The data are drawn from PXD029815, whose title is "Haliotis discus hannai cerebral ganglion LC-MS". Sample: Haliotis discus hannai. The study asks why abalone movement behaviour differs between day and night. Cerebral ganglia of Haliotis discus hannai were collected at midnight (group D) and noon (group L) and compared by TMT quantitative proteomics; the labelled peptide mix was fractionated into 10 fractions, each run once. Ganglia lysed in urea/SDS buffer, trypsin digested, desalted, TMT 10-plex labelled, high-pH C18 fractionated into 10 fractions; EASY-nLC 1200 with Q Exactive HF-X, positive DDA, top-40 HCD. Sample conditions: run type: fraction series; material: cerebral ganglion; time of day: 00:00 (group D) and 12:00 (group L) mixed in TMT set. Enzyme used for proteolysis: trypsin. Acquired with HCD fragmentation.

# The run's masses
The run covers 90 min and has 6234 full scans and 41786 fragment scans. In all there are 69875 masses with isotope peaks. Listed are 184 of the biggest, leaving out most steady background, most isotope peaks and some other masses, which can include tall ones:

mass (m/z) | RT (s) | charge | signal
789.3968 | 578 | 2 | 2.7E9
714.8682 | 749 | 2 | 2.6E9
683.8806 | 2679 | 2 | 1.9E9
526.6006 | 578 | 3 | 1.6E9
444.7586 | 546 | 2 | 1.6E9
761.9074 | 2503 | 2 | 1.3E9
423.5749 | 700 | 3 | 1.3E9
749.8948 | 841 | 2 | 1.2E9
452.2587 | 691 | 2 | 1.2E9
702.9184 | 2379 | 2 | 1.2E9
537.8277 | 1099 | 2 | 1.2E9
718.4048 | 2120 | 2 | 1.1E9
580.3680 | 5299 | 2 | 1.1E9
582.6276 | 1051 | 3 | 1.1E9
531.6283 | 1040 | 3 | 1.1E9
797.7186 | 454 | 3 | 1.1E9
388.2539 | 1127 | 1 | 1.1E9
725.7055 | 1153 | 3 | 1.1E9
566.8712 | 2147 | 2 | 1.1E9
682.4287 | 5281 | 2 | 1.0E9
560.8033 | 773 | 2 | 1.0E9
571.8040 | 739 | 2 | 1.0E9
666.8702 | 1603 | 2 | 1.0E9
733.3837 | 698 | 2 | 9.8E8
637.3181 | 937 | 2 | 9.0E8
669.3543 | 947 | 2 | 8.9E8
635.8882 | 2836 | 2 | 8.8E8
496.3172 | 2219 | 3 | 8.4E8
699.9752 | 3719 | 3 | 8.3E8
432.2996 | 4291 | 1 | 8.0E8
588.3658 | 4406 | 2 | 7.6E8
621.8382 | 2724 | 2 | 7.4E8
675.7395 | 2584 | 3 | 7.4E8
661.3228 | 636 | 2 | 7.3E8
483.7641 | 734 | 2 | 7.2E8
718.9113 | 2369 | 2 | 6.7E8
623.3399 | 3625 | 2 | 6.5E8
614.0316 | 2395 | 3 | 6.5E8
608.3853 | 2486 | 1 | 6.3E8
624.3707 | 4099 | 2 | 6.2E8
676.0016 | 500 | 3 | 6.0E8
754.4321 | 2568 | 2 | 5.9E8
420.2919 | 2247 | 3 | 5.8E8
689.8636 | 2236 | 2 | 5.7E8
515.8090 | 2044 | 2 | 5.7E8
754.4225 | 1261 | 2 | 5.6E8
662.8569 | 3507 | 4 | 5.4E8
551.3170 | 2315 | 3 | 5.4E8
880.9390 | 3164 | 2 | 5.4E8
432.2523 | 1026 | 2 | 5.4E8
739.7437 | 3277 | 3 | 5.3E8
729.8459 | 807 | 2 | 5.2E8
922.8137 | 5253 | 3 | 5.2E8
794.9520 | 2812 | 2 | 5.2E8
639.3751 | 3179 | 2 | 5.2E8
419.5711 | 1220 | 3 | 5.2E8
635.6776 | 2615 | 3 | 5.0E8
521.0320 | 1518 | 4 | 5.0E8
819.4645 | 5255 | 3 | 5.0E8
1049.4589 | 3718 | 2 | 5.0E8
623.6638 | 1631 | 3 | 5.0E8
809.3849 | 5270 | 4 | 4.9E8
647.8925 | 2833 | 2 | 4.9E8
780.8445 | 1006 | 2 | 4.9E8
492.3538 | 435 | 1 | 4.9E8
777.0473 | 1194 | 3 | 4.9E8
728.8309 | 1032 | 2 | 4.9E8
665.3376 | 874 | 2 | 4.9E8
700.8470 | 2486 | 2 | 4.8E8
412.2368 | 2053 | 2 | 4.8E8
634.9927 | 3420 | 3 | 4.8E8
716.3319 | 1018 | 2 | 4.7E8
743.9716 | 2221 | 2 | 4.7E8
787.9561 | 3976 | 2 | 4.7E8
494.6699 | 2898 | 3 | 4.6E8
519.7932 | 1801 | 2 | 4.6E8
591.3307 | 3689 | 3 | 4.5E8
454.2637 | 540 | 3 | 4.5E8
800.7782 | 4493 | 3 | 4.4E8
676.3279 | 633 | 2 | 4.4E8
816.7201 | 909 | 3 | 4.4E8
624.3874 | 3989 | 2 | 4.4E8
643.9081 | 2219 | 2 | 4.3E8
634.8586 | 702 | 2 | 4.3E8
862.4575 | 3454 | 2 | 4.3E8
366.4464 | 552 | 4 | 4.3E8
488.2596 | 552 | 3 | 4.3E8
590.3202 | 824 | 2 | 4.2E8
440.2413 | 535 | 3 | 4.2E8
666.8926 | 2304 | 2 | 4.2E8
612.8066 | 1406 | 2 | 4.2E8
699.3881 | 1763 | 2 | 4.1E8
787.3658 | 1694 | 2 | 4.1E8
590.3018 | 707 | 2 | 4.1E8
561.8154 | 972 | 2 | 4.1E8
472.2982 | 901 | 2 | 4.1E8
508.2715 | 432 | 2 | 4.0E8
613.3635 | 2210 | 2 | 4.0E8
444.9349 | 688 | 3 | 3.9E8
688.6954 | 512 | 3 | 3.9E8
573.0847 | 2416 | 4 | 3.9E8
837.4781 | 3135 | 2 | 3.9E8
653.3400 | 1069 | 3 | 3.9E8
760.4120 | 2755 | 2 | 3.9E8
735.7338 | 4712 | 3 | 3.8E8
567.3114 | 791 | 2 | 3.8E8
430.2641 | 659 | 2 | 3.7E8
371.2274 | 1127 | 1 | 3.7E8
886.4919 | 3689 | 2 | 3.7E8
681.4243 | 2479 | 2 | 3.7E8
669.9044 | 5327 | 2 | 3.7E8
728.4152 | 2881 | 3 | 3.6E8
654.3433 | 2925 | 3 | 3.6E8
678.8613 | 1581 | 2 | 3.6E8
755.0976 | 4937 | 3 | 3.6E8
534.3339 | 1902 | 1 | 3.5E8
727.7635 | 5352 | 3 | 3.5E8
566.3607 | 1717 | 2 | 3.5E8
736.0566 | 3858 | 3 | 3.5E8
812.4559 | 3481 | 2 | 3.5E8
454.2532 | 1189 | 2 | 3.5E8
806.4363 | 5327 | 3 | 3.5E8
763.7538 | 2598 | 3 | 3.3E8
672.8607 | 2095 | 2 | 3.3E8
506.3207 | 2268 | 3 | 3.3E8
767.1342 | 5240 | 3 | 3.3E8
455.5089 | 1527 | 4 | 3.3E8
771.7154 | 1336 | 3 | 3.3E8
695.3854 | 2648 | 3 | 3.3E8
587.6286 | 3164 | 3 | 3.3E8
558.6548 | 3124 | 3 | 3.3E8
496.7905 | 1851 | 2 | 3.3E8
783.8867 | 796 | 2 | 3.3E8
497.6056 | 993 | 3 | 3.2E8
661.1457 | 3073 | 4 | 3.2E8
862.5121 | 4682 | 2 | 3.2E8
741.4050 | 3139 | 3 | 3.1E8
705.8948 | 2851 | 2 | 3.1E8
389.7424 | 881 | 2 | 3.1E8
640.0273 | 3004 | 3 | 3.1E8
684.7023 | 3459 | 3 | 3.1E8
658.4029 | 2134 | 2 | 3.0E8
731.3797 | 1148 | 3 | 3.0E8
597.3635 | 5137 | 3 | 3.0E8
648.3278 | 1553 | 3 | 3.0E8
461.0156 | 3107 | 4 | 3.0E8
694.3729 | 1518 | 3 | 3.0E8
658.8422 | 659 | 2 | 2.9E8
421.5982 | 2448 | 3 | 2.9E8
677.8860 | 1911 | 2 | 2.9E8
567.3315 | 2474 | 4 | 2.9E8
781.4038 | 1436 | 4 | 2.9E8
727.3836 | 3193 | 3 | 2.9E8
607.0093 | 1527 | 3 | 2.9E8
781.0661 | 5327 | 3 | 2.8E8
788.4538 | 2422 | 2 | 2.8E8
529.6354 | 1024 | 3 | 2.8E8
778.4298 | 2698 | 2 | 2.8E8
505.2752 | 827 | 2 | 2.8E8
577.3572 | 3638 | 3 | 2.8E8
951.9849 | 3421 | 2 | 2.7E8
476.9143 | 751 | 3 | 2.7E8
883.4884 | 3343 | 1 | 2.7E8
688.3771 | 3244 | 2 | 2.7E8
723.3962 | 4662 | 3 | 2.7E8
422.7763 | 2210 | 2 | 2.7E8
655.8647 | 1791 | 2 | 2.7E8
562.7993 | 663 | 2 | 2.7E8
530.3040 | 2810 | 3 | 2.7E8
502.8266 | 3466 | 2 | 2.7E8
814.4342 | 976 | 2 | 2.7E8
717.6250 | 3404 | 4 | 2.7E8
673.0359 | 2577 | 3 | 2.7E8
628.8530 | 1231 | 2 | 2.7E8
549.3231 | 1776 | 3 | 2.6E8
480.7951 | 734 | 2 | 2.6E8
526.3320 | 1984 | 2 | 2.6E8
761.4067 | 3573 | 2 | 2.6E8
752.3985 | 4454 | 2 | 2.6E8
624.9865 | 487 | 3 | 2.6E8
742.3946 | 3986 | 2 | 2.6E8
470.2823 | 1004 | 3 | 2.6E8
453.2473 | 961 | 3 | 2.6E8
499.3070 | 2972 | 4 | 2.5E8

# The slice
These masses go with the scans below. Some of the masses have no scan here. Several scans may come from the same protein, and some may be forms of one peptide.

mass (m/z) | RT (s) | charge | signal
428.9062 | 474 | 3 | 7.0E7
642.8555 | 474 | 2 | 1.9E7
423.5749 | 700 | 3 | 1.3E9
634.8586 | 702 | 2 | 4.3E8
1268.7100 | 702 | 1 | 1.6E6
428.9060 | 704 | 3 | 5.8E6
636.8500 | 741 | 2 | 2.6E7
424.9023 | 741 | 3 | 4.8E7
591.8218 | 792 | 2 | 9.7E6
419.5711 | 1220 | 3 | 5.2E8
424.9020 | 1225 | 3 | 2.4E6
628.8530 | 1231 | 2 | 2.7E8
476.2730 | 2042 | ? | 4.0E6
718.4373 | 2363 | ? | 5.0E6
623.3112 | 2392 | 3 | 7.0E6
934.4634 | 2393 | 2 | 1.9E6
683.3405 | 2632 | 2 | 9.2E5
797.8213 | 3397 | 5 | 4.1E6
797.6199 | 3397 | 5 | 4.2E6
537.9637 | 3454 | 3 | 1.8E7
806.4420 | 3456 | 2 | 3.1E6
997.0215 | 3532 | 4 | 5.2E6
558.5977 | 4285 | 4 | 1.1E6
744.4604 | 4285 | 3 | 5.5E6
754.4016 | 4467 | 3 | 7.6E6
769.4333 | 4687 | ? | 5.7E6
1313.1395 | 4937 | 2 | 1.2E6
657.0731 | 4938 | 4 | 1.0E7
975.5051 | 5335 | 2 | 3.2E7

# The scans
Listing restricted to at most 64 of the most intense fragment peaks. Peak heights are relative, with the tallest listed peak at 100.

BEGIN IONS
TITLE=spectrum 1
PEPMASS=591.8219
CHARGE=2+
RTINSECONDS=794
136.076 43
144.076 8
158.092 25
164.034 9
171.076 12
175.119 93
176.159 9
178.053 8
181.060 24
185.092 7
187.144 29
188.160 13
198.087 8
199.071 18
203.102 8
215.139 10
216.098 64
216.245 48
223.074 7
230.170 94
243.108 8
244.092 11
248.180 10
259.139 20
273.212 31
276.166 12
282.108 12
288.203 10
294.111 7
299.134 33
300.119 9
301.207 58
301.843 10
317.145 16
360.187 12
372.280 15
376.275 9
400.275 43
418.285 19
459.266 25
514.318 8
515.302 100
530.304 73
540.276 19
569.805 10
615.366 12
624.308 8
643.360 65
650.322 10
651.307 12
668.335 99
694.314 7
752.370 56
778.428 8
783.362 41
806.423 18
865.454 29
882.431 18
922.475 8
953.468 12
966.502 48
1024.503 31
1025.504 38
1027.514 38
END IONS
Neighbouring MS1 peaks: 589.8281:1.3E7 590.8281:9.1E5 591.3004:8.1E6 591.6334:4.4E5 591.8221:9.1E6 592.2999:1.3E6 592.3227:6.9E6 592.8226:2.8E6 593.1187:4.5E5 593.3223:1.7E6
Proposed sequence: (+229.16)-AVN(+0.98)QYTTR (near certain)
From: Hemocyanin type 1 (A0A7R6RYX0, Haliotis discus)
Fragment matches: 136.076 [imm(Y)]; 158.092 [y1-NH3]; 175.119 [y1]; 185.092 [int TT-H2O]; 203.102 [int TT]; 216.098 [int N(+0.98)Q-CO]; 230.170 [whole tag]; 244.092 [int N(+0.98)Q]; 259.139 [y2-NH3]; 273.212 [a1]; 276.166 [y2]; 301.207 [b1]; 360.187 [y3-NH3]; 372.280 [a2]; 400.275 [b2]; 515.302 [b3]; 540.276 [y4]; 615.366 [a4]; 643.360 [b4]; 650.322 [y5-H2O]; 651.307 [y5-NH3]; 668.335 [y5]; 778.428 [a5]; 783.362 [y6]; 806.423 [b5]; 882.431 [y7]

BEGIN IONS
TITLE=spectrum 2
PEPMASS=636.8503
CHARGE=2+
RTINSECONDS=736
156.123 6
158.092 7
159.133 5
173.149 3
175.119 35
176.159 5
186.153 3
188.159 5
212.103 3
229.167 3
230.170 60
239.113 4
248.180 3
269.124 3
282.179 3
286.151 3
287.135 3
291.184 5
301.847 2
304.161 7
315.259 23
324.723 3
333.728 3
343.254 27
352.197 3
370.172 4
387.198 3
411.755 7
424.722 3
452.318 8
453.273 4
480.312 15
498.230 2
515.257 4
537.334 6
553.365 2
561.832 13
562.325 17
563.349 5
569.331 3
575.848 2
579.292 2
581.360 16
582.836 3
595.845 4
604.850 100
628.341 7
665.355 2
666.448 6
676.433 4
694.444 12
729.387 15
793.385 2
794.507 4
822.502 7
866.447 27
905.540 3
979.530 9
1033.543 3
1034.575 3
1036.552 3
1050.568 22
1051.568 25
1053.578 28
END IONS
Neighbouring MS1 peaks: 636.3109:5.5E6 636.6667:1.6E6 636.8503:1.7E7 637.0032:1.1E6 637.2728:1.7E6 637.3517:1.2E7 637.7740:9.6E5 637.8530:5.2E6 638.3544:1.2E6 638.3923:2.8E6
Proposed sequence: (+229.16)-LHTIQM(+15.99)ER (near certain)
From: Hemocyanin type 1 (A0A7R6RYX0, Haliotis discus)
Fragment matches: 158.092 [y1-NH3]; 175.119 [y1]; 230.170 [whole tag]; 286.151 [y2-H2O]; 287.135 [y2-NH3]; 304.161 [y2]; 315.259 [a1]; 343.254 [b1]; 352.197 [int HTI]; 387.198 [y3-CH4SO]; 411.755 [b5++]; 452.318 [a2]; 480.312 [b2]; 515.257 [y4-CH4SO]; 553.365 [a3]; 563.349 [b3-H2O]; 581.360 [b3]; 604.850 [p-CH4SO++]; 628.341 [p-NH3++]; 666.448 [a4]; 676.433 [b4-H2O]; 694.444 [b4]; 729.387 [y6-CH4SO]; 793.385 [y6]; 794.507 [a5]; 822.502 [b5]; 866.447 [y7-CH4SO]; 905.540 [b6-CH4SO]; 1034.575 [b7-CH4SO]

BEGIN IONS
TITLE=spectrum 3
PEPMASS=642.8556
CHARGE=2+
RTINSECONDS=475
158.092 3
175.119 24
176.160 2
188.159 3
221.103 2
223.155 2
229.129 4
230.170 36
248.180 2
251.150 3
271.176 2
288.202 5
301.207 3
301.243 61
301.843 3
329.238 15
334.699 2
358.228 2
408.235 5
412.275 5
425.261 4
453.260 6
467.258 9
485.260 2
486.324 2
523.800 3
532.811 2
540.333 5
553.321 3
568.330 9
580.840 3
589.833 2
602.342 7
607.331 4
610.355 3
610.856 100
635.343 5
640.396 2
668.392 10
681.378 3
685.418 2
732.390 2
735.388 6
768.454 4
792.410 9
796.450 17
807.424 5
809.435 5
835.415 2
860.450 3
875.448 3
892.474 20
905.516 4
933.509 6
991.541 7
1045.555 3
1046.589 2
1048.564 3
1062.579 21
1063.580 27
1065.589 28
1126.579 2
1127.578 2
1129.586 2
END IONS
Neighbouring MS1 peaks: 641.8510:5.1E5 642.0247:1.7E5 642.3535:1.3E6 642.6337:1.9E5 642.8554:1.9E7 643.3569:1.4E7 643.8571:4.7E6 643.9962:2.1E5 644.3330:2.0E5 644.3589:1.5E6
Proposed sequence: (+229.16)-VM(+15.99)QQQHLR (near certain)
From: Hemocyanin type 1 (A0A7R6RYX0, Haliotis discus)
Fragment matches: 158.092 [y1-NH3]; 175.119 [y1]; 230.170 [whole tag]; 271.176 [y2-NH3]; 288.202 [y2]; 301.243 [a1]; 329.238 [b1]; 408.235 [y3-NH3]; 412.275 [b2-CH4SO]; 425.261 [y3]; 540.333 [b3-CH4SO]; 553.321 [y4]; 610.856 [p-CH4SO++]; 668.392 [b4-CH4SO]; 681.378 [y5]; 732.390 [b4]; 792.410 [y6-NH3]; 796.450 [b5-CH4SO]; 809.435 [y6]; 860.450 [b5]; 892.474 [y7-CH4SO]; 933.509 [b6-CH4SO]; 1046.589 [b7-CH4SO]

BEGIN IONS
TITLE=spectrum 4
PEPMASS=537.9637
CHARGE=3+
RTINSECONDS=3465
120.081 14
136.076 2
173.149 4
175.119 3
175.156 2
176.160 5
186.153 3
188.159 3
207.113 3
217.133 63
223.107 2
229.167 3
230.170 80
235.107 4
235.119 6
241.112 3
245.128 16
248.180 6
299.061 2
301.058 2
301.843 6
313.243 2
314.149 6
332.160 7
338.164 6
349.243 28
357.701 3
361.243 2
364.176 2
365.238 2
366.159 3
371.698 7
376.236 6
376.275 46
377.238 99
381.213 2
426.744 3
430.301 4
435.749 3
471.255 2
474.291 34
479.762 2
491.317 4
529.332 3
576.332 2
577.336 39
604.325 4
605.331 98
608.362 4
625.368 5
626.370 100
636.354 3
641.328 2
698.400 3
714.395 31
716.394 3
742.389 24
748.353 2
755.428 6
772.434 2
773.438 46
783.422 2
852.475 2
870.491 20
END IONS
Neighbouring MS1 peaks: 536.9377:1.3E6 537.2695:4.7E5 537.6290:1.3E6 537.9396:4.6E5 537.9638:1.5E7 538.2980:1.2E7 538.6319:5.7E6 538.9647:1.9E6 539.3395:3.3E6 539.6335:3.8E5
Proposed sequence: (+229.16)-FPMHPFSYK(+229.16) (near certain)
From: Hemocyanin type 1 (A0A7R6RYX0, Haliotis discus)
Fragment matches: 120.081 [imm(F)]; 136.076 [imm(Y)]; 207.113 [int FS-CO]; 217.133 [int PF-CO]; 230.170 [whole tag]; 235.107 [int FS]; 235.119 [int HP]; 245.128 [int PF]; 314.149 [int PFS-H2O]; 332.160 [int PFS]; 349.243 [a1]; 366.159 [int PMH]; 371.698 [b4++]; 376.275 [y1]; 377.238 [b1]; 426.744 [y5-H2O++]; 435.749 [y5++]; 474.291 [b2]; 577.336 [a3]; 605.331 [b3]; 608.362 [y3-H2O]; 626.370 [y3]; 714.395 [a4]; 742.389 [b4]; 755.428 [y4-H2O]; 773.438 [y4]; 852.475 [y5-H2O]; 870.491 [y5]

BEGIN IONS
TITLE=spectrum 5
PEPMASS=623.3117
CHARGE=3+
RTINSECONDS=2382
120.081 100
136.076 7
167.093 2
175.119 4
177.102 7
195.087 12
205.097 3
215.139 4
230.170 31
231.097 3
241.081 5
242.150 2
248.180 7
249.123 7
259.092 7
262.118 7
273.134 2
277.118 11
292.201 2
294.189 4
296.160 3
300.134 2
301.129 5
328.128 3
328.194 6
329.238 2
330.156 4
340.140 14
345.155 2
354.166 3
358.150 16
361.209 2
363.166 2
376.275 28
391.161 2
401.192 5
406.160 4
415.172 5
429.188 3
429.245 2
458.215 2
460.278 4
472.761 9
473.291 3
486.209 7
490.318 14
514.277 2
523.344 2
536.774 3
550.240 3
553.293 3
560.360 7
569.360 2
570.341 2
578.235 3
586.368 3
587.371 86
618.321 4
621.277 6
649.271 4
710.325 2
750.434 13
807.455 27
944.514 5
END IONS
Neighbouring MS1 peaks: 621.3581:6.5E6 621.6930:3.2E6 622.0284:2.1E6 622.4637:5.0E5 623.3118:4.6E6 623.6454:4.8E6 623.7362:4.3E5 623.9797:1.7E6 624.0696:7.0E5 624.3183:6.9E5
Proposed sequence: GGFEEIAGYHGYPNK(+229.16) (near certain)
From: Hemocyanin type 1 (A0A7R6RYX0, Haliotis discus)
Fragment matches: 120.081 [imm(F)]; 136.076 [imm(Y)]; 167.093 [int HG-CO]; 177.102 [int GF-CO]; 195.087 [int HG]; 205.097 [int GF]; 230.170 [whole tag]; 231.097 [int EE-CO]; 241.081 [int EE-H2O]; 242.150 [int IAG]; 249.123 [int FE-CO]; 259.092 [int EE]; 262.118 [b3]; 273.134 [int YH-CO]; 277.118 [int FE]; 294.189 [y3++]; 301.129 [int YH]; 358.150 [int GYH]; 363.166 [a4]; 376.275 [y1]; 391.161 [b4]; 406.160 [int FEE]; 415.172 [int GYHG]; 429.188 [int AGYH]; 472.761 [y6++]; 473.291 [y2-NH3]; 490.318 [y2]; 569.360 [y3-H2O]; 570.341 [y3-NH3]; 587.371 [y3]; 618.321 [y9++]; 750.434 [y4]; 807.455 [y5]; 944.514 [y6]

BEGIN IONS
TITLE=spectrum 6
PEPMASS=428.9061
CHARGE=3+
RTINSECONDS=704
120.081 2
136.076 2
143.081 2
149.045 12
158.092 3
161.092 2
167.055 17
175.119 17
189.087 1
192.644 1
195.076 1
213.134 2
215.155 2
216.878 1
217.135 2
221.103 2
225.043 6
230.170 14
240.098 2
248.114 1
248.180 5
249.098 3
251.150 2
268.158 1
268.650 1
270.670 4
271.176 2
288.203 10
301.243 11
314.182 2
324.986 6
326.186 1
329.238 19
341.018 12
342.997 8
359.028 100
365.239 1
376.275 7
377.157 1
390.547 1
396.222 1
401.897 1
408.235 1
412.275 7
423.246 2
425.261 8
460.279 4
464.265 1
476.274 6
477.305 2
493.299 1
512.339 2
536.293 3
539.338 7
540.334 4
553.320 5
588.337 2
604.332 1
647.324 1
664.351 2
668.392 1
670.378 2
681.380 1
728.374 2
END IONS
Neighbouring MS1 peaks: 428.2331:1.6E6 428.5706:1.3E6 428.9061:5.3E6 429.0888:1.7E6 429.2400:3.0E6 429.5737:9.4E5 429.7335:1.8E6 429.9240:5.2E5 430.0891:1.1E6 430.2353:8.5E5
Same neutral mass as scan 3, at another charge, but 4 min later. The peaks in common include that scan's b1, y1, y2, y3, y4 and y5.
Proposed sequence: (+229.16)-VM(+15.99)QQQHLR (near certain)
From: Hemocyanin type 1 (A0A7R6RYX0, Haliotis discus)
Fragment matches: 158.092 [y1-NH3]; 175.119 [y1]; 213.134 [y3++]; 230.170 [whole tag]; 268.650 [y4-NH3++]; 271.176 [y2-NH3]; 288.203 [y2]; 301.243 [a1]; 329.238 [b1]; 408.235 [y3-NH3]; 412.275 [b2-CH4SO]; 425.261 [y3]; 476.274 [b2]; 536.293 [y4-NH3]; 540.334 [b3-CH4SO]; 553.320 [y4]; 604.332 [b3]; 664.351 [y5-NH3]; 668.392 [b4-CH4SO]; 681.380 [y5]

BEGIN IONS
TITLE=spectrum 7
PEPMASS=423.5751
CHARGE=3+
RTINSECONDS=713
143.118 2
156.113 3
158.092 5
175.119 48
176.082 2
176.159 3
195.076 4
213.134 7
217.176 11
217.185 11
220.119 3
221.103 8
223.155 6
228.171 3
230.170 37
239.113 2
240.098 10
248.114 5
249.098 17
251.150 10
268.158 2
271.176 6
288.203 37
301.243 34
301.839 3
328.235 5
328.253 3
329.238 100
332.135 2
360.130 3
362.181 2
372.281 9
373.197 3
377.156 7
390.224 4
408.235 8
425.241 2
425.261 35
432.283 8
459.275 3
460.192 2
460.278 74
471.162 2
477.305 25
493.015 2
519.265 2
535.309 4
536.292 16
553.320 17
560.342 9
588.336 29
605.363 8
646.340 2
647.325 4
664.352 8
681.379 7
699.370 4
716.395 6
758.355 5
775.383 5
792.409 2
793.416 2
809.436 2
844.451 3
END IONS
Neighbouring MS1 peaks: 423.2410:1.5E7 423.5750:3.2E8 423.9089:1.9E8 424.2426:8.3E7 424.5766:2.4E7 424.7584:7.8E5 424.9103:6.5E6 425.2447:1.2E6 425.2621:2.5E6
Relative to scan 6, this peptide measures about 15.99 Da lighter. Shared peaks include that scan's b1, y1, y2, y3, y3++, y4 and y5. Shifted by that mass: scan 6's b2 to 460.278, b3 to 588.336.
Proposed sequence: (+229.16)-VMQQQHLR (near certain)
From: Hemocyanin type 1 (A0A7R6RYX0, Haliotis discus)
Fragment matches: 158.092 [y1-NH3]; 175.119 [y1]; 213.134 [y3++]; 223.155 [int HL-CO]; 230.170 [whole tag]; 251.150 [int HL]; 271.176 [y2-NH3]; 288.203 [y2]; 301.243 [a1]; 329.238 [b1]; 408.235 [y3-NH3]; 425.261 [y3]; 432.283 [a2]; 460.278 [b2]; 535.309 [y4-H2O]; 536.292 [y4-NH3]; 553.320 [y4]; 560.342 [a3]; 588.336 [b3]; 664.352 [y5-NH3]; 681.379 [y5]; 699.370 [b4-NH3]; 716.395 [b4]; 792.409 [y6-NH3]; 809.436 [y6]; 844.451 [b5]

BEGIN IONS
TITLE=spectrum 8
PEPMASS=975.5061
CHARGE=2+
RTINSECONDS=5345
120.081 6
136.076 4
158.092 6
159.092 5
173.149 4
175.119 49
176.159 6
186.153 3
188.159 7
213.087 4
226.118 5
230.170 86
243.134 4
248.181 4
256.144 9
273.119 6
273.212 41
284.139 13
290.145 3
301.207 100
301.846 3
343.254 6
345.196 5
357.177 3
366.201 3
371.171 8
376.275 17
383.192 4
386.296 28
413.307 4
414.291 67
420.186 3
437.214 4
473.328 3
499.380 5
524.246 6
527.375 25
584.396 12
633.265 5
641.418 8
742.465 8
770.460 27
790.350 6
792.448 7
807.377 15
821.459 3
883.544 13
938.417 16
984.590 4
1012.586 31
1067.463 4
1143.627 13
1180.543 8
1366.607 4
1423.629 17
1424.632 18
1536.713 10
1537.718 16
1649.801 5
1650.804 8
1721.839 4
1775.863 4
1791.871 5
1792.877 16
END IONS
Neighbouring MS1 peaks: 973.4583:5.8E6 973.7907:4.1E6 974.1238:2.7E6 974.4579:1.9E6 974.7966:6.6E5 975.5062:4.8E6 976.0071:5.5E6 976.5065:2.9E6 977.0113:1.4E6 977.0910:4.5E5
Proposed sequence: (+229.16)-AILGGELEMPWSFDR (near certain)
From: Hemocyanin type 1 (A0A7R6RYX0, Haliotis discus)
Fragment matches: 120.081 [imm(F)]; 158.092 [y1-NH3]; 159.092 [imm(W)]; 175.119 [y1]; 230.170 [whole tag]; 243.134 [int EL]; 256.144 [int PW-CO]; 273.119 [y2-NH3]; 273.212 [a1]; 284.139 [int PW]; 290.145 [y2]; 301.207 [b1]; 357.177 [int LGGE]; 371.171 [int PWS]; 386.296 [a2]; 414.291 [b2]; 420.186 [y3-NH3]; 437.214 [y3]; 499.380 [a3]; 524.246 [y4]; 527.375 [b3]; 584.396 [b4]; 633.265 [int PWSFD]; 641.418 [b5]; 742.465 [a6]; 770.460 [b6]; 790.350 [y6-NH3]; 807.377 [y6]; 883.544 [b7]; 938.417 [y7]; 984.590 [a8]; 1012.586 [b8]; 1067.463 [y8]; 1143.627 [b9]; 1180.543 [y9]; 1366.607 [y11]; 1423.629 [y12]; 1424.632 [y12 iso1]; 1536.713 [y13]; 1537.718 [y13 iso1]; 1649.801 [y14]; 1650.804 [y14 iso1]

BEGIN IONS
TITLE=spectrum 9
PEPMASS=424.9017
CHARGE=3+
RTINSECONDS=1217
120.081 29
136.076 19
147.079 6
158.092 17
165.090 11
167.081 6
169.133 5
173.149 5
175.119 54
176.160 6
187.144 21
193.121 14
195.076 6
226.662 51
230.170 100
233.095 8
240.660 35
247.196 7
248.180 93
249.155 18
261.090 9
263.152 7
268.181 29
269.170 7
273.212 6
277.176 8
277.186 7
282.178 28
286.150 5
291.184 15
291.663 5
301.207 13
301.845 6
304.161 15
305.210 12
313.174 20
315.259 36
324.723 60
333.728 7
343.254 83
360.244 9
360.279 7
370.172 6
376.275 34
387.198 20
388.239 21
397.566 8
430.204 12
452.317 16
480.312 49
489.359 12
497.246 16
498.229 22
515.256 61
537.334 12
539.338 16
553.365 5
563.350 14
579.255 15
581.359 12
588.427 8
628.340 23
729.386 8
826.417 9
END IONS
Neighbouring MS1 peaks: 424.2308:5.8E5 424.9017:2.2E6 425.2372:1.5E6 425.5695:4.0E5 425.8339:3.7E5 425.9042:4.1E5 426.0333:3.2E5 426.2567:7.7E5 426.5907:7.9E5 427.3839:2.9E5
Same neutral mass as scan 2, in a different charge state, but 8 min later. The peaks in common include that scan's b1, b2, b3, y1 and y2.
Proposed sequence: (+229.16)-LHTIQM(+15.99)ER (near certain)
From: Hemocyanin type 1 (A0A7R6RYX0, Haliotis discus)
Fragment matches: 158.092 [y1-NH3]; 175.119 [y1]; 230.170 [whole tag]; 240.660 [b2++]; 282.178 [b3-H2O++]; 286.150 [y2-H2O]; 291.184 [b3++]; 304.161 [y2]; 315.259 [a1]; 343.254 [b1]; 387.198 [y3-CH4SO]; 452.317 [a2]; 480.312 [b2]; 515.256 [y4-CH4SO]; 553.365 [a3]; 563.350 [b3-H2O]; 579.255 [y4]; 581.359 [b3]; 628.340 [y5-CH4SO]; 729.386 [y6-CH4SO]

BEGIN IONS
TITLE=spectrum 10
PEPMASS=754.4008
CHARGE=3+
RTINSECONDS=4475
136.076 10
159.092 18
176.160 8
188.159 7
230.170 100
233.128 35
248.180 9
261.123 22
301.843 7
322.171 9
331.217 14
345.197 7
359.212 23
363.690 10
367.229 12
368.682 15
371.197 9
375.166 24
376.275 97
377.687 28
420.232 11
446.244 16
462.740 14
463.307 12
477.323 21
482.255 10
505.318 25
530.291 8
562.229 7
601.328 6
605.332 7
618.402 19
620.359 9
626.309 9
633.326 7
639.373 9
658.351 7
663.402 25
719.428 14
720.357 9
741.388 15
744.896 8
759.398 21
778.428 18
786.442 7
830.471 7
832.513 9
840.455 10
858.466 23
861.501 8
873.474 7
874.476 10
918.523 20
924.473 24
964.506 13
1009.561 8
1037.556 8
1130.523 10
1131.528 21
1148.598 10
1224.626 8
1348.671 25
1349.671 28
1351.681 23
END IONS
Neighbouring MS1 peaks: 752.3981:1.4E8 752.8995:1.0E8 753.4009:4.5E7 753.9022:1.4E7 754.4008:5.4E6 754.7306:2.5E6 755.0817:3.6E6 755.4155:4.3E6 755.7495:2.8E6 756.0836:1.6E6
Proposed sequence: (+229.16)-N(+0.98)HGSQIGIPYWDWTK(+229.16) (near certain)
From: Hemocyanin type 1 (A0A7R6RYX0, Haliotis discus)
Fragment matches: 136.076 [imm(Y)]; 159.092 [imm(W)]; 230.170 [whole tag]; 345.197 [b1]; 368.682 [b5-H2O++]; 376.275 [y1]; 377.687 [b5++]; 462.740 [b7++]; 477.323 [y2]; 482.255 [b2]; 562.229 [int PYWD]; 626.309 [b4]; 663.402 [y3]; 778.428 [y4]; 924.473 [b7]; 964.506 [y5]; 1009.561 [a8]; 1037.556 [b8]; 1224.626 [y7]

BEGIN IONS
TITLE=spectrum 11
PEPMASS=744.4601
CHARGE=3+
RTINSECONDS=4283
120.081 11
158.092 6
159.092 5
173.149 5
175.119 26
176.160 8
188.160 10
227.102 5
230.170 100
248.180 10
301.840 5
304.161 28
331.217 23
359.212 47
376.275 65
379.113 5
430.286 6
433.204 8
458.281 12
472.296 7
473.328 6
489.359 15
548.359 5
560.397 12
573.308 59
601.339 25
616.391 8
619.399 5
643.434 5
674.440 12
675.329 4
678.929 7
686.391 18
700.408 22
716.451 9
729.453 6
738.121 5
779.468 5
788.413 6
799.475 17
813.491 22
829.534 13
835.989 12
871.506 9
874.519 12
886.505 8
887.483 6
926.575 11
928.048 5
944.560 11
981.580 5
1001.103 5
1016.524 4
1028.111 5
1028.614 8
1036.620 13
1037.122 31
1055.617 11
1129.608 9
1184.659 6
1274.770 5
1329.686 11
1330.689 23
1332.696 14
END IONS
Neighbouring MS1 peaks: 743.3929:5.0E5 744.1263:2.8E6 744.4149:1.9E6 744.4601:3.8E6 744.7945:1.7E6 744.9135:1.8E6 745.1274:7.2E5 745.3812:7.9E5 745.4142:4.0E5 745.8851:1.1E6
Proposed sequence: (+229.16)-EVDLLSLK(+229.16)EANAIK(+229.16) via the M+1 peak (near certain)
From: Hemocyanin type 1 (A0A7R6RYX0, Haliotis discus)
Fragment matches: 230.170 [whole tag]; 331.217 [a1]; 359.212 [b1]; 376.275 [y1]; 430.286 [a2]; 458.281 [b2]; 489.359 [y2]; 560.397 [y3]; 573.308 [b3]; 616.391 [y7++]; 674.440 [y4]; 678.929 [b8++]; 686.391 [b4]; 716.451 [y9++]; 738.121 [p-H2O+++]; 799.475 [b5]; 829.534 [y11++]; 835.989 [b11++]; 871.506 [b12++]; 874.519 [y6]; 886.505 [b6]; 928.048 [b13++]; 981.580 [b7-H2O]

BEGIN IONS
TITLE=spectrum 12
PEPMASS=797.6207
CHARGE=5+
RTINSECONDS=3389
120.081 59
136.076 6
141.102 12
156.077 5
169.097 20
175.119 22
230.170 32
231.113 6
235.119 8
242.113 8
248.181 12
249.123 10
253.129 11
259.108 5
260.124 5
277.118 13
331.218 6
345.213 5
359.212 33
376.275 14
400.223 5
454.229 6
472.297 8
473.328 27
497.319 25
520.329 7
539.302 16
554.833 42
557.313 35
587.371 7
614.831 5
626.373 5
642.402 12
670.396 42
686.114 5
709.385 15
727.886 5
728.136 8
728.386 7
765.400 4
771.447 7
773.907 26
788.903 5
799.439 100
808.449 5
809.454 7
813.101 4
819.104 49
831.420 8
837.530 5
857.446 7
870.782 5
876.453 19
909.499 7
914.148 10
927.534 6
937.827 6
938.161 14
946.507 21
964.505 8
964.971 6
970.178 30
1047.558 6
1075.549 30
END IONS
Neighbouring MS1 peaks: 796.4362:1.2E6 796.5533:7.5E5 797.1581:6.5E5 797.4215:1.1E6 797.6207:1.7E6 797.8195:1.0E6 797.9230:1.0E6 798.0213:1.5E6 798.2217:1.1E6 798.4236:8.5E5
Proposed sequence: (+229.16)-EPTIEFEPALGDGLK(+229.16)HEDEGHDDRLSHVLIR via the M+1 peak (near certain)
From: Hemocyanin type 1 (A0A7R6RYX0, Haliotis discus)
Fragment matches: 120.081 [imm(F)]; 141.102 [int PA-CO]; 169.097 [int PA]; 175.119 [y1]; 230.170 [whole tag]; 249.123 [int EF-CO]; 259.108 [int EF-H2O]; 277.118 [int EF]; 331.218 [a1]; 359.212 [b1]; 454.229 [int PALGD]; 497.319 [y8++]; 539.302 [b3-H2O]; 554.833 [y9++]; 557.313 [b3]; 642.402 [a4]; 670.396 [b4]; 709.385 [y12++]; 765.400 [y13-NH3++]; 771.447 [a5]; 773.907 [y13++]; 799.439 [b5]; 819.104 [y19+++]; 831.420 [y14++]; 837.530 [y7]; 857.446 [y20+++]; 876.453 [y21+++]; 914.148 [y22+++]; 937.827 [y23+++]; 938.161 [y23+++ iso1]; 946.507 [b6]; 970.178 [y24+++]; 1047.558 [a7]; 1075.549 [b7]

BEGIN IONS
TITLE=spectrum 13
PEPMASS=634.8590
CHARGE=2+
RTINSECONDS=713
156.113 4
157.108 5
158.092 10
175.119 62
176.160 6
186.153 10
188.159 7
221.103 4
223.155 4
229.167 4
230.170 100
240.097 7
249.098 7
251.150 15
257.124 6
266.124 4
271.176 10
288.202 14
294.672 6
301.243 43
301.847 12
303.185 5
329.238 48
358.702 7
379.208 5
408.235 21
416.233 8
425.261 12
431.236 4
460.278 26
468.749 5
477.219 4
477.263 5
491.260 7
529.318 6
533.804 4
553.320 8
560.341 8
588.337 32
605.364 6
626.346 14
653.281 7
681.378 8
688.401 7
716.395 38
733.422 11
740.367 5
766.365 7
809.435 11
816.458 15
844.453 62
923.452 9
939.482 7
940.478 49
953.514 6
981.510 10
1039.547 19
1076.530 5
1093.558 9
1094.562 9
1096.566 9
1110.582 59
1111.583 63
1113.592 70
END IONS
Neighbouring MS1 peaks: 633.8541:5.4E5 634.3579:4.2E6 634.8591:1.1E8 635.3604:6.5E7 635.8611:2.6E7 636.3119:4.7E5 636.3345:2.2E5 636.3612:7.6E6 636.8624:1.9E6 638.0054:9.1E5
Same neutral mass as scan 7, at another charge and at about the same time. Shared peaks include that scan's b4, b5, y1, y2, y3, y4, y5 and y6.
Proposed sequence: (+229.16)-VMQQQHLR (near certain)
From: Hemocyanin type 1 (A0A7R6RYX0, Haliotis discus)
Fragment matches: 157.108 [y1-H2O]; 158.092 [y1-NH3]; 175.119 [y1]; 223.155 [int HL-CO]; 230.170 [whole tag]; 251.150 [int HL]; 257.124 [int QQ]; 266.124 [int QH]; 271.176 [y2-NH3]; 288.202 [y2]; 301.243 [a1]; 329.238 [b1]; 379.208 [int QHL]; 408.235 [y3-NH3]; 425.261 [y3]; 460.278 [b2]; 491.260 [b6++]; 553.320 [y4]; 560.341 [a3]; 588.337 [b3]; 626.346 [p-NH3++]; 681.378 [y5]; 688.401 [a4]; 716.395 [b4]; 809.435 [y6]; 816.458 [a5]; 844.453 [b5]; 923.452 [y7-NH3]; 940.478 [y7]; 953.514 [a6]; 981.510 [b6]

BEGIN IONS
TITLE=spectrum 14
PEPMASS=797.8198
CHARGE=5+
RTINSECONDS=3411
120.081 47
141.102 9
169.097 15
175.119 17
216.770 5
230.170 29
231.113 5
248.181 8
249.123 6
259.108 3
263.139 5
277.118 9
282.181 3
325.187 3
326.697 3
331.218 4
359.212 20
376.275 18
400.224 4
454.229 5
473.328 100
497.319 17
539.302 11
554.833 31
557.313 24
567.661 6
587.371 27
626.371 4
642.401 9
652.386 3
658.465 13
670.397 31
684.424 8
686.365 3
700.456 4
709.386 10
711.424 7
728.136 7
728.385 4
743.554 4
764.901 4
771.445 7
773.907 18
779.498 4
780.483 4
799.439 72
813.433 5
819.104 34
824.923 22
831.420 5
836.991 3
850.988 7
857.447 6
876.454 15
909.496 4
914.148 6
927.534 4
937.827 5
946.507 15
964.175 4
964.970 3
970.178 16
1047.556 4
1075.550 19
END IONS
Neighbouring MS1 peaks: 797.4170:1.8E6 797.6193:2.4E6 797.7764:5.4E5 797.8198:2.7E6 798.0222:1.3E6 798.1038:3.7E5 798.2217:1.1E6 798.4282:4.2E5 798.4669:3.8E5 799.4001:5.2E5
Proposed sequence: (+229.16)-EPTIEFEPALGDGLK(+229.16)HEDEGHDDRLSHVLIR via the M+2 peak (near certain)
From: Hemocyanin type 1 (A0A7R6RYX0, Haliotis discus)
Fragment matches: 120.081 [imm(F)]; 141.102 [int PA-CO]; 169.097 [int PA]; 175.119 [y1]; 230.170 [whole tag]; 249.123 [int EF-CO]; 259.108 [int EF-H2O]; 277.118 [int EF]; 282.181 [int PAL]; 331.218 [a1]; 359.212 [b1]; 454.229 [int PALGD]; 497.319 [y8++]; 539.302 [b3-H2O]; 554.833 [y9++]; 557.313 [b3]; 642.401 [a4]; 652.386 [b4-H2O]; 670.397 [b4]; 709.386 [y12++]; 764.901 [y13-H2O++]; 771.445 [a5]; 773.907 [y13++]; 799.439 [b5]; 819.104 [y19+++]; 831.420 [y14++]; 857.447 [y20+++]; 876.454 [y21+++]; 914.148 [y22+++]; 937.827 [y23+++]; 946.507 [b6]; 970.178 [y24+++]; 1047.556 [a7]; 1075.550 [b7]

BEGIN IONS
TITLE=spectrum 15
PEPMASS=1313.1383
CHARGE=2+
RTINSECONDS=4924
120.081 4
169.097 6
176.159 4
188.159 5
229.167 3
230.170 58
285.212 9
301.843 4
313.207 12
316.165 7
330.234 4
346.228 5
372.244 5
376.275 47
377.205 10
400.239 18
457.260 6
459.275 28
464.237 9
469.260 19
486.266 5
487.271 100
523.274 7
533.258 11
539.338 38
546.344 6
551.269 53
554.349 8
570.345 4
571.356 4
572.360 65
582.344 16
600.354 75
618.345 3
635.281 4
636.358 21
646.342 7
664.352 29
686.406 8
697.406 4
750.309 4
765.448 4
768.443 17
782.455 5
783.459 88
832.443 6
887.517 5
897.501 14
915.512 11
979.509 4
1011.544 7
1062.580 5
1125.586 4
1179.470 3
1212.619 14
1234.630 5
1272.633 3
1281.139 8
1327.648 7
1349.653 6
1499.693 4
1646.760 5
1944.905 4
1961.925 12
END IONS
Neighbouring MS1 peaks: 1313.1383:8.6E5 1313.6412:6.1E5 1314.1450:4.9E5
Proposed sequence: (+229.16)-M(+15.99)SSIPAFFGDDSNNNPFYK(+229.16) (near certain)
From: Hemocyanin type 1 (A0A7R6RYX0, Haliotis discus)
Fragment matches: 120.081 [imm(F)]; 169.097 [int PA]; 230.170 [whole tag]; 316.165 [int PAF]; 376.275 [y1]; 377.205 [b1]; 400.239 [b2-CH4SO]; 464.237 [b2]; 487.271 [b3-CH4SO]; 523.274 [a3]; 533.258 [b3-H2O]; 539.338 [y2]; 551.269 [b3]; 600.354 [b4-CH4SO]; 635.281 [int PAFFGD]; 636.358 [a4]; 646.342 [b4-H2O]; 664.352 [b4]; 686.406 [y3]; 697.406 [b5-CH4SO]; 765.448 [y4-H2O]; 768.443 [b6-CH4SO]; 783.459 [y4]; 832.443 [b6]; 897.501 [y5]; 915.512 [b7-CH4SO]; 979.509 [b7]; 1011.544 [y6]; 1062.580 [b8-CH4SO]; 1125.586 [y7]; 1212.619 [y8]; 1234.630 [b10-CH4SO]; 1281.139 [p-CH4SO++]; 1327.648 [y9]; 1349.653 [b11-CH4SO]; 1499.693 [y11]; 1646.760 [y12]; 1944.905 [y15-NH3]; 1961.925 [y15]

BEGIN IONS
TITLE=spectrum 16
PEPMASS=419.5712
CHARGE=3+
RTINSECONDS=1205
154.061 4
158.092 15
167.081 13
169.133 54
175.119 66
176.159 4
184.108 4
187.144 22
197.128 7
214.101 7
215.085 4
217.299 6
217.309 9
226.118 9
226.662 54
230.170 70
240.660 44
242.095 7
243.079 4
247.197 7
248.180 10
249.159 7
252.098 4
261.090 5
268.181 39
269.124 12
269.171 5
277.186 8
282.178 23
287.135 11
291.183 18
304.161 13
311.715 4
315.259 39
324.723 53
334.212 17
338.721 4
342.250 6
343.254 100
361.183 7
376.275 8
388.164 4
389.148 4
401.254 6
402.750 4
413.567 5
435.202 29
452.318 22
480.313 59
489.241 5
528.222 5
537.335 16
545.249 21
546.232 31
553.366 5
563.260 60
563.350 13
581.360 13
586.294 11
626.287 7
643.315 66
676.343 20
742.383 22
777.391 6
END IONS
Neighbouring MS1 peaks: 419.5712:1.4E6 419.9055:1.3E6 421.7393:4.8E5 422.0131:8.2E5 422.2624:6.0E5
Relative to scan 9, the neutral mass is about 15.99 Da lighter. The peaks in common include scan 9's b1, b2, b2++, b3, b3++, y1 and y2. Shifted by that mass: scan 9's y4 to 563.260.
Proposed sequence: (+229.16)-LHTIQMER (near certain)
From: Hemocyanin type 1 (A0A7R6RYX0, Haliotis discus)
Fragment matches: 158.092 [y1-NH3]; 175.119 [y1]; 226.118 [y5+++]; 230.170 [whole tag]; 240.660 [b2++]; 243.079 [int ME-H2O]; 261.090 [int ME]; 282.178 [b3-H2O++]; 287.135 [y2-NH3]; 291.183 [b3++]; 304.161 [y2]; 315.259 [a1]; 338.721 [b4-H2O++]; 343.254 [b1]; 389.148 [int QME]; 402.750 [b5-H2O++]; 413.567 [p-H2O+++]; 435.202 [y3]; 452.318 [a2]; 480.313 [b2]; 545.249 [y4-H2O]; 546.232 [y4-NH3]; 553.366 [a3]; 563.260 [y4]; 563.350 [b3-H2O]; 581.360 [b3]; 676.343 [y5]; 777.391 [y6]

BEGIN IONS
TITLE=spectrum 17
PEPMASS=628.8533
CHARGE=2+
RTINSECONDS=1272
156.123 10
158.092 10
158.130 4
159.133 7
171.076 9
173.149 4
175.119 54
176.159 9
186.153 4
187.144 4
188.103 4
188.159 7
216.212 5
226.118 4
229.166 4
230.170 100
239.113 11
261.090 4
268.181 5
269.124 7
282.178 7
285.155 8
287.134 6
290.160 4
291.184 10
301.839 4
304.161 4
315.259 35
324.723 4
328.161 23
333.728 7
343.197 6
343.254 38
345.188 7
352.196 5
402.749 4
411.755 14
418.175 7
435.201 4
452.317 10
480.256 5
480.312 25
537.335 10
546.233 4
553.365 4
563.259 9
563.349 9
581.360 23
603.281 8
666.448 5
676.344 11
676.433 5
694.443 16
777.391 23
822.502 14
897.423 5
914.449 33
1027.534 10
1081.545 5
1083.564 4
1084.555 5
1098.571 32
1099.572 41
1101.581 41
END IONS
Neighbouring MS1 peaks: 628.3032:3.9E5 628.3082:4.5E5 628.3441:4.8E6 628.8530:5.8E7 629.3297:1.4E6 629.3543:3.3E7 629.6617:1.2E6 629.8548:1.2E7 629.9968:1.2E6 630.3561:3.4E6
Same neutral mass as scan 16, at another charge. Shared peaks include scan 16's b2, b3, y1, y2, y3, y4, y5 and y6.
Proposed sequence: (+229.16)-LHTIQMER (near certain)
From: Hemocyanin type 1 (A0A7R6RYX0, Haliotis discus)
Fragment matches: 158.092 [y1-NH3]; 175.119 [y1]; 230.170 [whole tag]; 239.113 [int HT]; 261.090 [int ME]; 287.134 [y2-NH3]; 304.161 [y2]; 315.259 [a1]; 343.197 [int TIQ]; 343.254 [b1]; 352.196 [int HTI]; 402.749 [b5-H2O++]; 411.755 [b5++]; 418.175 [y3-NH3]; 435.201 [y3]; 452.317 [a2]; 480.256 [int HTIQ]; 480.312 [b2]; 546.233 [y4-NH3]; 553.365 [a3]; 563.259 [y4]; 563.349 [b3-H2O]; 581.360 [b3]; 666.448 [a4]; 676.344 [y5]; 676.433 [b4-H2O]; 694.443 [b4]; 777.391 [y6]; 822.502 [b5]; 897.423 [y7-NH3]; 914.449 [y7]

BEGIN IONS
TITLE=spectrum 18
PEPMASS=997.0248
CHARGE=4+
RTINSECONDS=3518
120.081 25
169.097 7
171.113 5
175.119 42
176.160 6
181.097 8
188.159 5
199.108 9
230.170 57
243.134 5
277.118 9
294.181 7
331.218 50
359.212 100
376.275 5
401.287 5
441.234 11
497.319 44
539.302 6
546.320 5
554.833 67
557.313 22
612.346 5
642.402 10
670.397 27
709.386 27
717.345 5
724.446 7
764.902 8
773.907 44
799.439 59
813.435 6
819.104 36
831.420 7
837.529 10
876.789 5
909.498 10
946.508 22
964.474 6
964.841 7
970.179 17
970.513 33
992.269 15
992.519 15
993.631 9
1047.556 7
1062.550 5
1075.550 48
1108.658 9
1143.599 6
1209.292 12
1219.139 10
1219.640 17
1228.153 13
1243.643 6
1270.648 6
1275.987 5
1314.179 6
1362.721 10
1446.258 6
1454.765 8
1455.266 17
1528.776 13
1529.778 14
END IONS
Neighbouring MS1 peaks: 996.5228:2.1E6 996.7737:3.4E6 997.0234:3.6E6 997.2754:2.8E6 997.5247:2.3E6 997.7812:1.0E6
Proposed sequence: (+229.16)-EPTIEFEPALGDGLK(+229.16)HEDEGHDDRLSHVLIR via the M+2 peak (near certain)
From: Hemocyanin type 1 (A0A7R6RYX0, Haliotis discus)
Fragment matches: 120.081 [imm(F)]; 169.097 [int PA]; 171.113 [int LG]; 175.119 [y1]; 181.097 [int PT-H2O]; 199.108 [int PT]; 230.170 [whole tag]; 243.134 [int IE]; 277.118 [int EF]; 331.218 [a1]; 359.212 [b1]; 401.287 [y3]; 441.234 [int PTIE]; 497.319 [y8++]; 539.302 [b3-H2O]; 546.320 [y9-NH3++]; 554.833 [y9++]; 557.313 [b3]; 612.346 [y10++]; 642.402 [a4]; 670.397 [b4]; 709.386 [y12++]; 717.345 [int PTIEFE]; 724.446 [y6]; 764.902 [y13-H2O++]; 773.907 [y13++]; 799.439 [b5]; 819.104 [y19+++]; 831.420 [y14++]; 837.529 [y7]; 946.508 [b6]; 964.474 [y16++]; 970.179 [y24+++]; 970.513 [y24+++ iso1]; 992.269 [p-NH3++++]; 992.519 [p-NH3++++ iso1]; 993.631 [y8]; 1047.556 [a7]; 1075.550 [b7]; 1108.658 [y9]; 1219.139 [b18++]; 1219.640 [y19-NH3++]; 1228.153 [y19++]; 1243.643 [b9]; 1314.179 [y21++]; 1446.258 [y24-NH3++]; 1454.765 [y24++]; 1455.266 [y24++ iso1]; 1528.776 [b12]; 1529.778 [y13-NH3]

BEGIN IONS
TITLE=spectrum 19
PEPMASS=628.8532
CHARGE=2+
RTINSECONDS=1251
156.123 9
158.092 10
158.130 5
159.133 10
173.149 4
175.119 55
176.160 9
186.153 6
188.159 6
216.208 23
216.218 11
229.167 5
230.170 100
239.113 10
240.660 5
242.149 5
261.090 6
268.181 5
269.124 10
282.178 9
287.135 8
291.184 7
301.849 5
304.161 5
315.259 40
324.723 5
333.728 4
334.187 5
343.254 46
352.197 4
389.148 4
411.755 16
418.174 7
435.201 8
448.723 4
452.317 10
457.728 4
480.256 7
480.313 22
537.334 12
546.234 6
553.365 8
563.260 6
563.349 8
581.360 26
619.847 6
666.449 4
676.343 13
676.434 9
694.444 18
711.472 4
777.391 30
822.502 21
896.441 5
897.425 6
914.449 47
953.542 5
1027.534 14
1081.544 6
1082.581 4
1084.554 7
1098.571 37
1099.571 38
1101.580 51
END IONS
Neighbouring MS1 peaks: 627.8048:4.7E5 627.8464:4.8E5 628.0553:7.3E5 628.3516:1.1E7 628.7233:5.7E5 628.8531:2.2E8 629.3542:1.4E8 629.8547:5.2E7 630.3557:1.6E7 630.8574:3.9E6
Same neutral mass as scan 16, at another charge. Recurring here: that scan's b2, b3, y1, y2, y3, y4, y5 and y6.
Proposed sequence: (+229.16)-LHTIQMER (near certain)
From: Hemocyanin type 1 (A0A7R6RYX0, Haliotis discus)
Fragment matches: 158.092 [y1-NH3]; 175.119 [y1]; 230.170 [whole tag]; 239.113 [int HT]; 242.149 [int IQ]; 261.090 [int ME]; 287.135 [y2-NH3]; 304.161 [y2]; 315.259 [a1]; 334.187 [int HTI-H2O]; 343.254 [b1]; 352.197 [int HTI]; 389.148 [int QME]; 411.755 [b5++]; 418.174 [y3-NH3]; 435.201 [y3]; 448.723 [y7-H2O++]; 452.317 [a2]; 457.728 [y7++]; 480.256 [int HTIQ]; 480.313 [b2]; 546.234 [y4-NH3]; 553.365 [a3]; 563.260 [y4]; 563.349 [b3-H2O]; 581.360 [b3]; 619.847 [p-H2O++]; 666.449 [a4]; 676.343 [y5]; 676.434 [b4-H2O]; 694.444 [b4]; 777.391 [y6]; 822.502 [b5]; 896.441 [y7-H2O]; 897.425 [y7-NH3]; 914.449 [y7]; 953.542 [b6]; 1082.581 [b7]

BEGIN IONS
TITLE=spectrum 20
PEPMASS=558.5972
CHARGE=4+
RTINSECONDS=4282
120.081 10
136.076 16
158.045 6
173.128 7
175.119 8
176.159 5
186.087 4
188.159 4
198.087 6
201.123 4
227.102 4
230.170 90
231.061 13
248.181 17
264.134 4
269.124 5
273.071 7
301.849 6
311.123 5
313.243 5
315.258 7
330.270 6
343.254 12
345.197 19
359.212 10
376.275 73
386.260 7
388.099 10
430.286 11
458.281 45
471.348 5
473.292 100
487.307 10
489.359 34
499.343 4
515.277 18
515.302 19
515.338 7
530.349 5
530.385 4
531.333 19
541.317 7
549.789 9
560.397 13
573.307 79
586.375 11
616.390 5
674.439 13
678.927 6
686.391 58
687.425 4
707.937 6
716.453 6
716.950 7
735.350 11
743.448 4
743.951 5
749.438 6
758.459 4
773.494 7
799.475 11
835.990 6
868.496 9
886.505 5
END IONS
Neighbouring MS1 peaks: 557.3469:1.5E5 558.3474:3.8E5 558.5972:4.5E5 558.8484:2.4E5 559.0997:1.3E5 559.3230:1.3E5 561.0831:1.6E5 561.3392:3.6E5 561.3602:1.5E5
Proposed sequence: (+229.16)-EVDLLSLK(+229.16)EANAIK(+229.16) via the M+1 peak (near certain)
From: Hemocyanin type 1 (A0A7R6RYX0, Haliotis discus)
Fragment matches: 173.128 [int LS-CO]; 186.087 [int AN]; 201.123 [int LS]; 230.170 [whole tag]; 359.212 [b1]; 376.275 [y1]; 430.286 [a2]; 458.281 [b2]; 471.348 [y2-H2O]; 487.307 [int K(+229.16)E]; 489.359 [y2]; 560.397 [y3]; 573.307 [b3]; 616.390 [y7++]; 674.439 [y4]; 678.927 [b8++]; 686.391 [b4]; 687.425 [int SLK(+229.16)E]; 707.937 [y9-NH3++]; 716.453 [y9++]; 716.950 [y9++ iso1]; 743.448 [b9++]; 743.951 [b9++ iso1]; 799.475 [b5]; 835.990 [b11++]; 868.496 [b6-H2O]; 886.505 [b6]

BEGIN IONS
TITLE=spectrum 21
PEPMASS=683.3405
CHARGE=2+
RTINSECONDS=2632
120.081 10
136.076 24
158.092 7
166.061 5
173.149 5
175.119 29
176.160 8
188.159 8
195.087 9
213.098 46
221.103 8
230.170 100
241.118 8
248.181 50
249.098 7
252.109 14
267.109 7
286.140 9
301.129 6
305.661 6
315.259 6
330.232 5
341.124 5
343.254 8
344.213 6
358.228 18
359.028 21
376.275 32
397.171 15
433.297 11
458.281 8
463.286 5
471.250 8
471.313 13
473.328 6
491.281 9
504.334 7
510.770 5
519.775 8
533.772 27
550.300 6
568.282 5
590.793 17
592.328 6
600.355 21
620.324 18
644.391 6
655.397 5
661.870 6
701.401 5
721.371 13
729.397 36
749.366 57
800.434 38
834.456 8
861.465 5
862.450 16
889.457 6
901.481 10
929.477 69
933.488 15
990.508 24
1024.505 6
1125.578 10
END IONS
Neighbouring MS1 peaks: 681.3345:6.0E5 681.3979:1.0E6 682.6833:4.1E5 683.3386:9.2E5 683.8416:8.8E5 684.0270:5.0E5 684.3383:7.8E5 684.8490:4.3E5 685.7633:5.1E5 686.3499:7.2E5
Proposed sequence: (+229.16)-GGFEEIAGYHG (very likely)
From: Hemocyanin type 1 (A0A7R6RYX0, Haliotis discus)
Fragment matches: 120.081 [imm(F)]; 136.076 [imm(Y)]; 195.087 [y2-H2O]; 213.098 [y2]; 230.170 [whole tag]; 344.213 [b2]; 463.286 [a3]; 491.281 [b3]; 592.328 [a4]; 620.324 [b4]; 721.371 [a5]; 749.366 [b5]; 834.456 [a6]; 862.450 [b6]; 933.488 [b7]; 990.508 [b8]

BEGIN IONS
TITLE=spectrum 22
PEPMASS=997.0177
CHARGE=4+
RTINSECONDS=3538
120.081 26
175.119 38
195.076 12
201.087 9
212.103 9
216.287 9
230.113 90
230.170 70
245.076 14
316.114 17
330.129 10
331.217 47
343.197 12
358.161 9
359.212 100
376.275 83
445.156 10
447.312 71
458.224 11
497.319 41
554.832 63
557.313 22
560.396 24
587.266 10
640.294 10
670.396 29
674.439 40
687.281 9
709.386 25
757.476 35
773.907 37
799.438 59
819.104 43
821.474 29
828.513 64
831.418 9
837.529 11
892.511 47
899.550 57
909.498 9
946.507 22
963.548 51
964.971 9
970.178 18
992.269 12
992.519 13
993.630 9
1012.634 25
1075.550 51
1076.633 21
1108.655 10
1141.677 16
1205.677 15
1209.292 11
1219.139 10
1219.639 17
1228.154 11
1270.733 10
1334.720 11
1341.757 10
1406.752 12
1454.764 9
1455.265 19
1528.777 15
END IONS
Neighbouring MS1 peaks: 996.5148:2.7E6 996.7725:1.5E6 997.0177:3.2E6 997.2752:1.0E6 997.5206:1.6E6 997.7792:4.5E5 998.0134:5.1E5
Proposed sequence: (+229.16)-EPTIEFEPALGDGLK(+229.16)HEDEGHDDRLSHVLIR via the M+2 peak (very likely)
From: Hemocyanin type 1 (A0A7R6RYX0, Haliotis discus)
Fragment matches: 120.081 [imm(F)]; 175.119 [y1]; 230.170 [whole tag]; 245.076 [int ED]; 331.217 [a1]; 359.212 [b1]; 497.319 [y8++]; 554.832 [y9++]; 557.313 [b3]; 670.396 [b4]; 709.386 [y12++]; 773.907 [y13++]; 799.438 [b5]; 819.104 [y19+++]; 831.418 [y14++]; 837.529 [y7]; 946.507 [b6]; 970.178 [y24+++]; 992.269 [p-NH3++++]; 992.519 [p-NH3++++ iso1]; 993.630 [y8]; 1075.550 [b7]; 1108.655 [y9]; 1205.677 [y10-H2O]; 1219.139 [b18++]; 1219.639 [y19-NH3++]; 1228.154 [y19++]; 1454.764 [y24++]; 1455.265 [y24++ iso1]; 1528.777 [b12]

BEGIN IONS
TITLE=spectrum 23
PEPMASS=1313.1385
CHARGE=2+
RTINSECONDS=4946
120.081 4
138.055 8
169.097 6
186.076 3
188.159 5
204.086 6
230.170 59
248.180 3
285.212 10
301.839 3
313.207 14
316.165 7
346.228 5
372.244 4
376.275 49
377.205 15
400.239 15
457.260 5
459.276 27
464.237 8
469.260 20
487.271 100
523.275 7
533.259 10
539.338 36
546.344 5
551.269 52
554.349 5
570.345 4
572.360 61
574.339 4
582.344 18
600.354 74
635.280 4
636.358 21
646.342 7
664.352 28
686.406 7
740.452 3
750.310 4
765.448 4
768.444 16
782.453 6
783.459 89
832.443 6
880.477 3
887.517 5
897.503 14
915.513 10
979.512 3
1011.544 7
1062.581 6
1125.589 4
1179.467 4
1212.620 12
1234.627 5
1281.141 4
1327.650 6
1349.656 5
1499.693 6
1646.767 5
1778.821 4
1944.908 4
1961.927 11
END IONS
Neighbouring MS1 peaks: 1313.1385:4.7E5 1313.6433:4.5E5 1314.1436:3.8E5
Same precursor as scan 15 and at about the same time. Recurring here: that scan's y5, y6, y7, y8, y9, y11, y12 and y15.
Proposed sequence: (+229.16)-M(+15.99)SSIPAFFGDDSNNNPFYK(+229.16) (near certain)
From: Hemocyanin type 1 (A0A7R6RYX0, Haliotis discus)
Fragment matches: 120.081 [imm(F)]; 169.097 [int PA]; 230.170 [whole tag]; 316.165 [int PAF]; 376.275 [y1]; 377.205 [b1]; 400.239 [b2-CH4SO]; 464.237 [b2]; 487.271 [b3-CH4SO]; 523.275 [a3]; 533.259 [b3-H2O]; 539.338 [y2]; 551.269 [b3]; 600.354 [b4-CH4SO]; 635.280 [int PAFFGD]; 636.358 [a4]; 646.342 [b4-H2O]; 664.352 [b4]; 686.406 [y3]; 765.448 [y4-H2O]; 768.444 [b6-CH4SO]; 783.459 [y4]; 832.443 [b6]; 880.477 [y5-NH3]; 897.503 [y5]; 915.513 [b7-CH4SO]; 979.512 [b7]; 1011.544 [y6]; 1062.581 [b8-CH4SO]; 1125.589 [y7]; 1212.620 [y8]; 1234.627 [b10-CH4SO]; 1281.141 [p-CH4SO++]; 1327.650 [y9]; 1349.656 [b11-CH4SO]; 1499.693 [y11]; 1646.767 [y12]; 1778.821 [b15-CH4SO]; 1944.908 [y15-NH3]; 1961.927 [y15]

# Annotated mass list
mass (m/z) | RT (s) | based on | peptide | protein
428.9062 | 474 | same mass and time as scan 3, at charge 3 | (+229.16)-VM(+15.99)QQQHLR | Hemocyanin type 1 (A0A7R6RYX0)
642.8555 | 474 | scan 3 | (+229.16)-VM(+15.99)QQQHLR | Hemocyanin type 1 (A0A7R6RYX0)
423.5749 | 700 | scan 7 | (+229.16)-VMQQQHLR | Hemocyanin type 1 (A0A7R6RYX0)
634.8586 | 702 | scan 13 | (+229.16)-VMQQQHLR | Hemocyanin type 1 (A0A7R6RYX0)
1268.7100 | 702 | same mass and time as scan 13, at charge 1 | (+229.16)-VMQQQHLR | Hemocyanin type 1 (A0A7R6RYX0)
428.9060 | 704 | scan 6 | (+229.16)-VM(+15.99)QQQHLR | Hemocyanin type 1 (A0A7R6RYX0)
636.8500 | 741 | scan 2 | (+229.16)-LHTIQM(+15.99)ER | Hemocyanin type 1 (A0A7R6RYX0)
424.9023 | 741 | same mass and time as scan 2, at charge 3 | (+229.16)-LHTIQM(+15.99)ER | Hemocyanin type 1 (A0A7R6RYX0)
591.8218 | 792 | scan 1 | (+229.16)-AVN(+0.98)QYTTR | Hemocyanin type 1 (A0A7R6RYX0)
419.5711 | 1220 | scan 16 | (+229.16)-LHTIQMER | Hemocyanin type 1 (A0A7R6RYX0)
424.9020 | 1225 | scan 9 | (+229.16)-LHTIQM(+15.99)ER | Hemocyanin type 1 (A0A7R6RYX0)
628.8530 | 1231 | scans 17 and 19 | (+229.16)-LHTIQMER | Hemocyanin type 1 (A0A7R6RYX0)
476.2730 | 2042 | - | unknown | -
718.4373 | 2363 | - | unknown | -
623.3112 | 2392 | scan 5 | GGFEEIAGYHGYPNK(+229.16) | Hemocyanin type 1 (A0A7R6RYX0)
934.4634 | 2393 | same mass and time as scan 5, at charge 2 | GGFEEIAGYHGYPNK(+229.16) | Hemocyanin type 1 (A0A7R6RYX0)
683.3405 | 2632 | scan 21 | (+229.16)-GGFEEIAGYHG | Hemocyanin type 1 (A0A7R6RYX0)
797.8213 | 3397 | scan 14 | (+229.16)-EPTIEFEPALGDGLK(+229.16)HEDEGHDDRLSHVLIR via the M+2 peak | Hemocyanin type 1 (A0A7R6RYX0)
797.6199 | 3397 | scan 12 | (+229.16)-EPTIEFEPALGDGLK(+229.16)HEDEGHDDRLSHVLIR via the M+1 peak | Hemocyanin type 1 (A0A7R6RYX0)
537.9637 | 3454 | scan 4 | (+229.16)-FPMHPFSYK(+229.16) | Hemocyanin type 1 (A0A7R6RYX0)
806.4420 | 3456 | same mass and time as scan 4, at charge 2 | (+229.16)-FPMHPFSYK(+229.16) | Hemocyanin type 1 (A0A7R6RYX0)
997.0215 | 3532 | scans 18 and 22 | (+229.16)-EPTIEFEPALGDGLK(+229.16)HEDEGHDDRLSHVLIR via the M+2 peak | Hemocyanin type 1 (A0A7R6RYX0)
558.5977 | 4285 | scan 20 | (+229.16)-EVDLLSLK(+229.16)EANAIK(+229.16) via the M+1 peak | Hemocyanin type 1 (A0A7R6RYX0)
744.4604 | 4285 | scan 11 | (+229.16)-EVDLLSLK(+229.16)EANAIK(+229.16) via the M+1 peak | Hemocyanin type 1 (A0A7R6RYX0)
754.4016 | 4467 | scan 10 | (+229.16)-N(+0.98)HGSQIGIPYWDWTK(+229.16) | Hemocyanin type 1 (A0A7R6RYX0)
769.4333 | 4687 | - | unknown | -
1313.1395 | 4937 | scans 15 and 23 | (+229.16)-M(+15.99)SSIPAFFGDDSNNNPFYK(+229.16) | Hemocyanin type 1 (A0A7R6RYX0)
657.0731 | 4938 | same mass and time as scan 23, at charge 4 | (+229.16)-M(+15.99)SSIPAFFGDDSNNNPFYK(+229.16) | Hemocyanin type 1 (A0A7R6RYX0)
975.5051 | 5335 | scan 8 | (+229.16)-AILGGELEMPWSFDR | Hemocyanin type 1 (A0A7R6RYX0)

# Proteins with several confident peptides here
- Scans 1, 2, 3, 4, 5, 6, 7, 8, 9, 10, 11, 12, 13, 14, 15, 16, 17, 18, 19, 20, 21, 22 and 23: 11 peptides of Hemocyanin type 1 (A0A7R6RYX0, Haliotis discus). These scans cover residues 2846-2860, 2869-2876, 2902-2932, 2934-2947, 2960-2974, 2999-3006, 3010-3024, 3026-3044, 3049-3056 and 3162-3170 of its 3420 residues.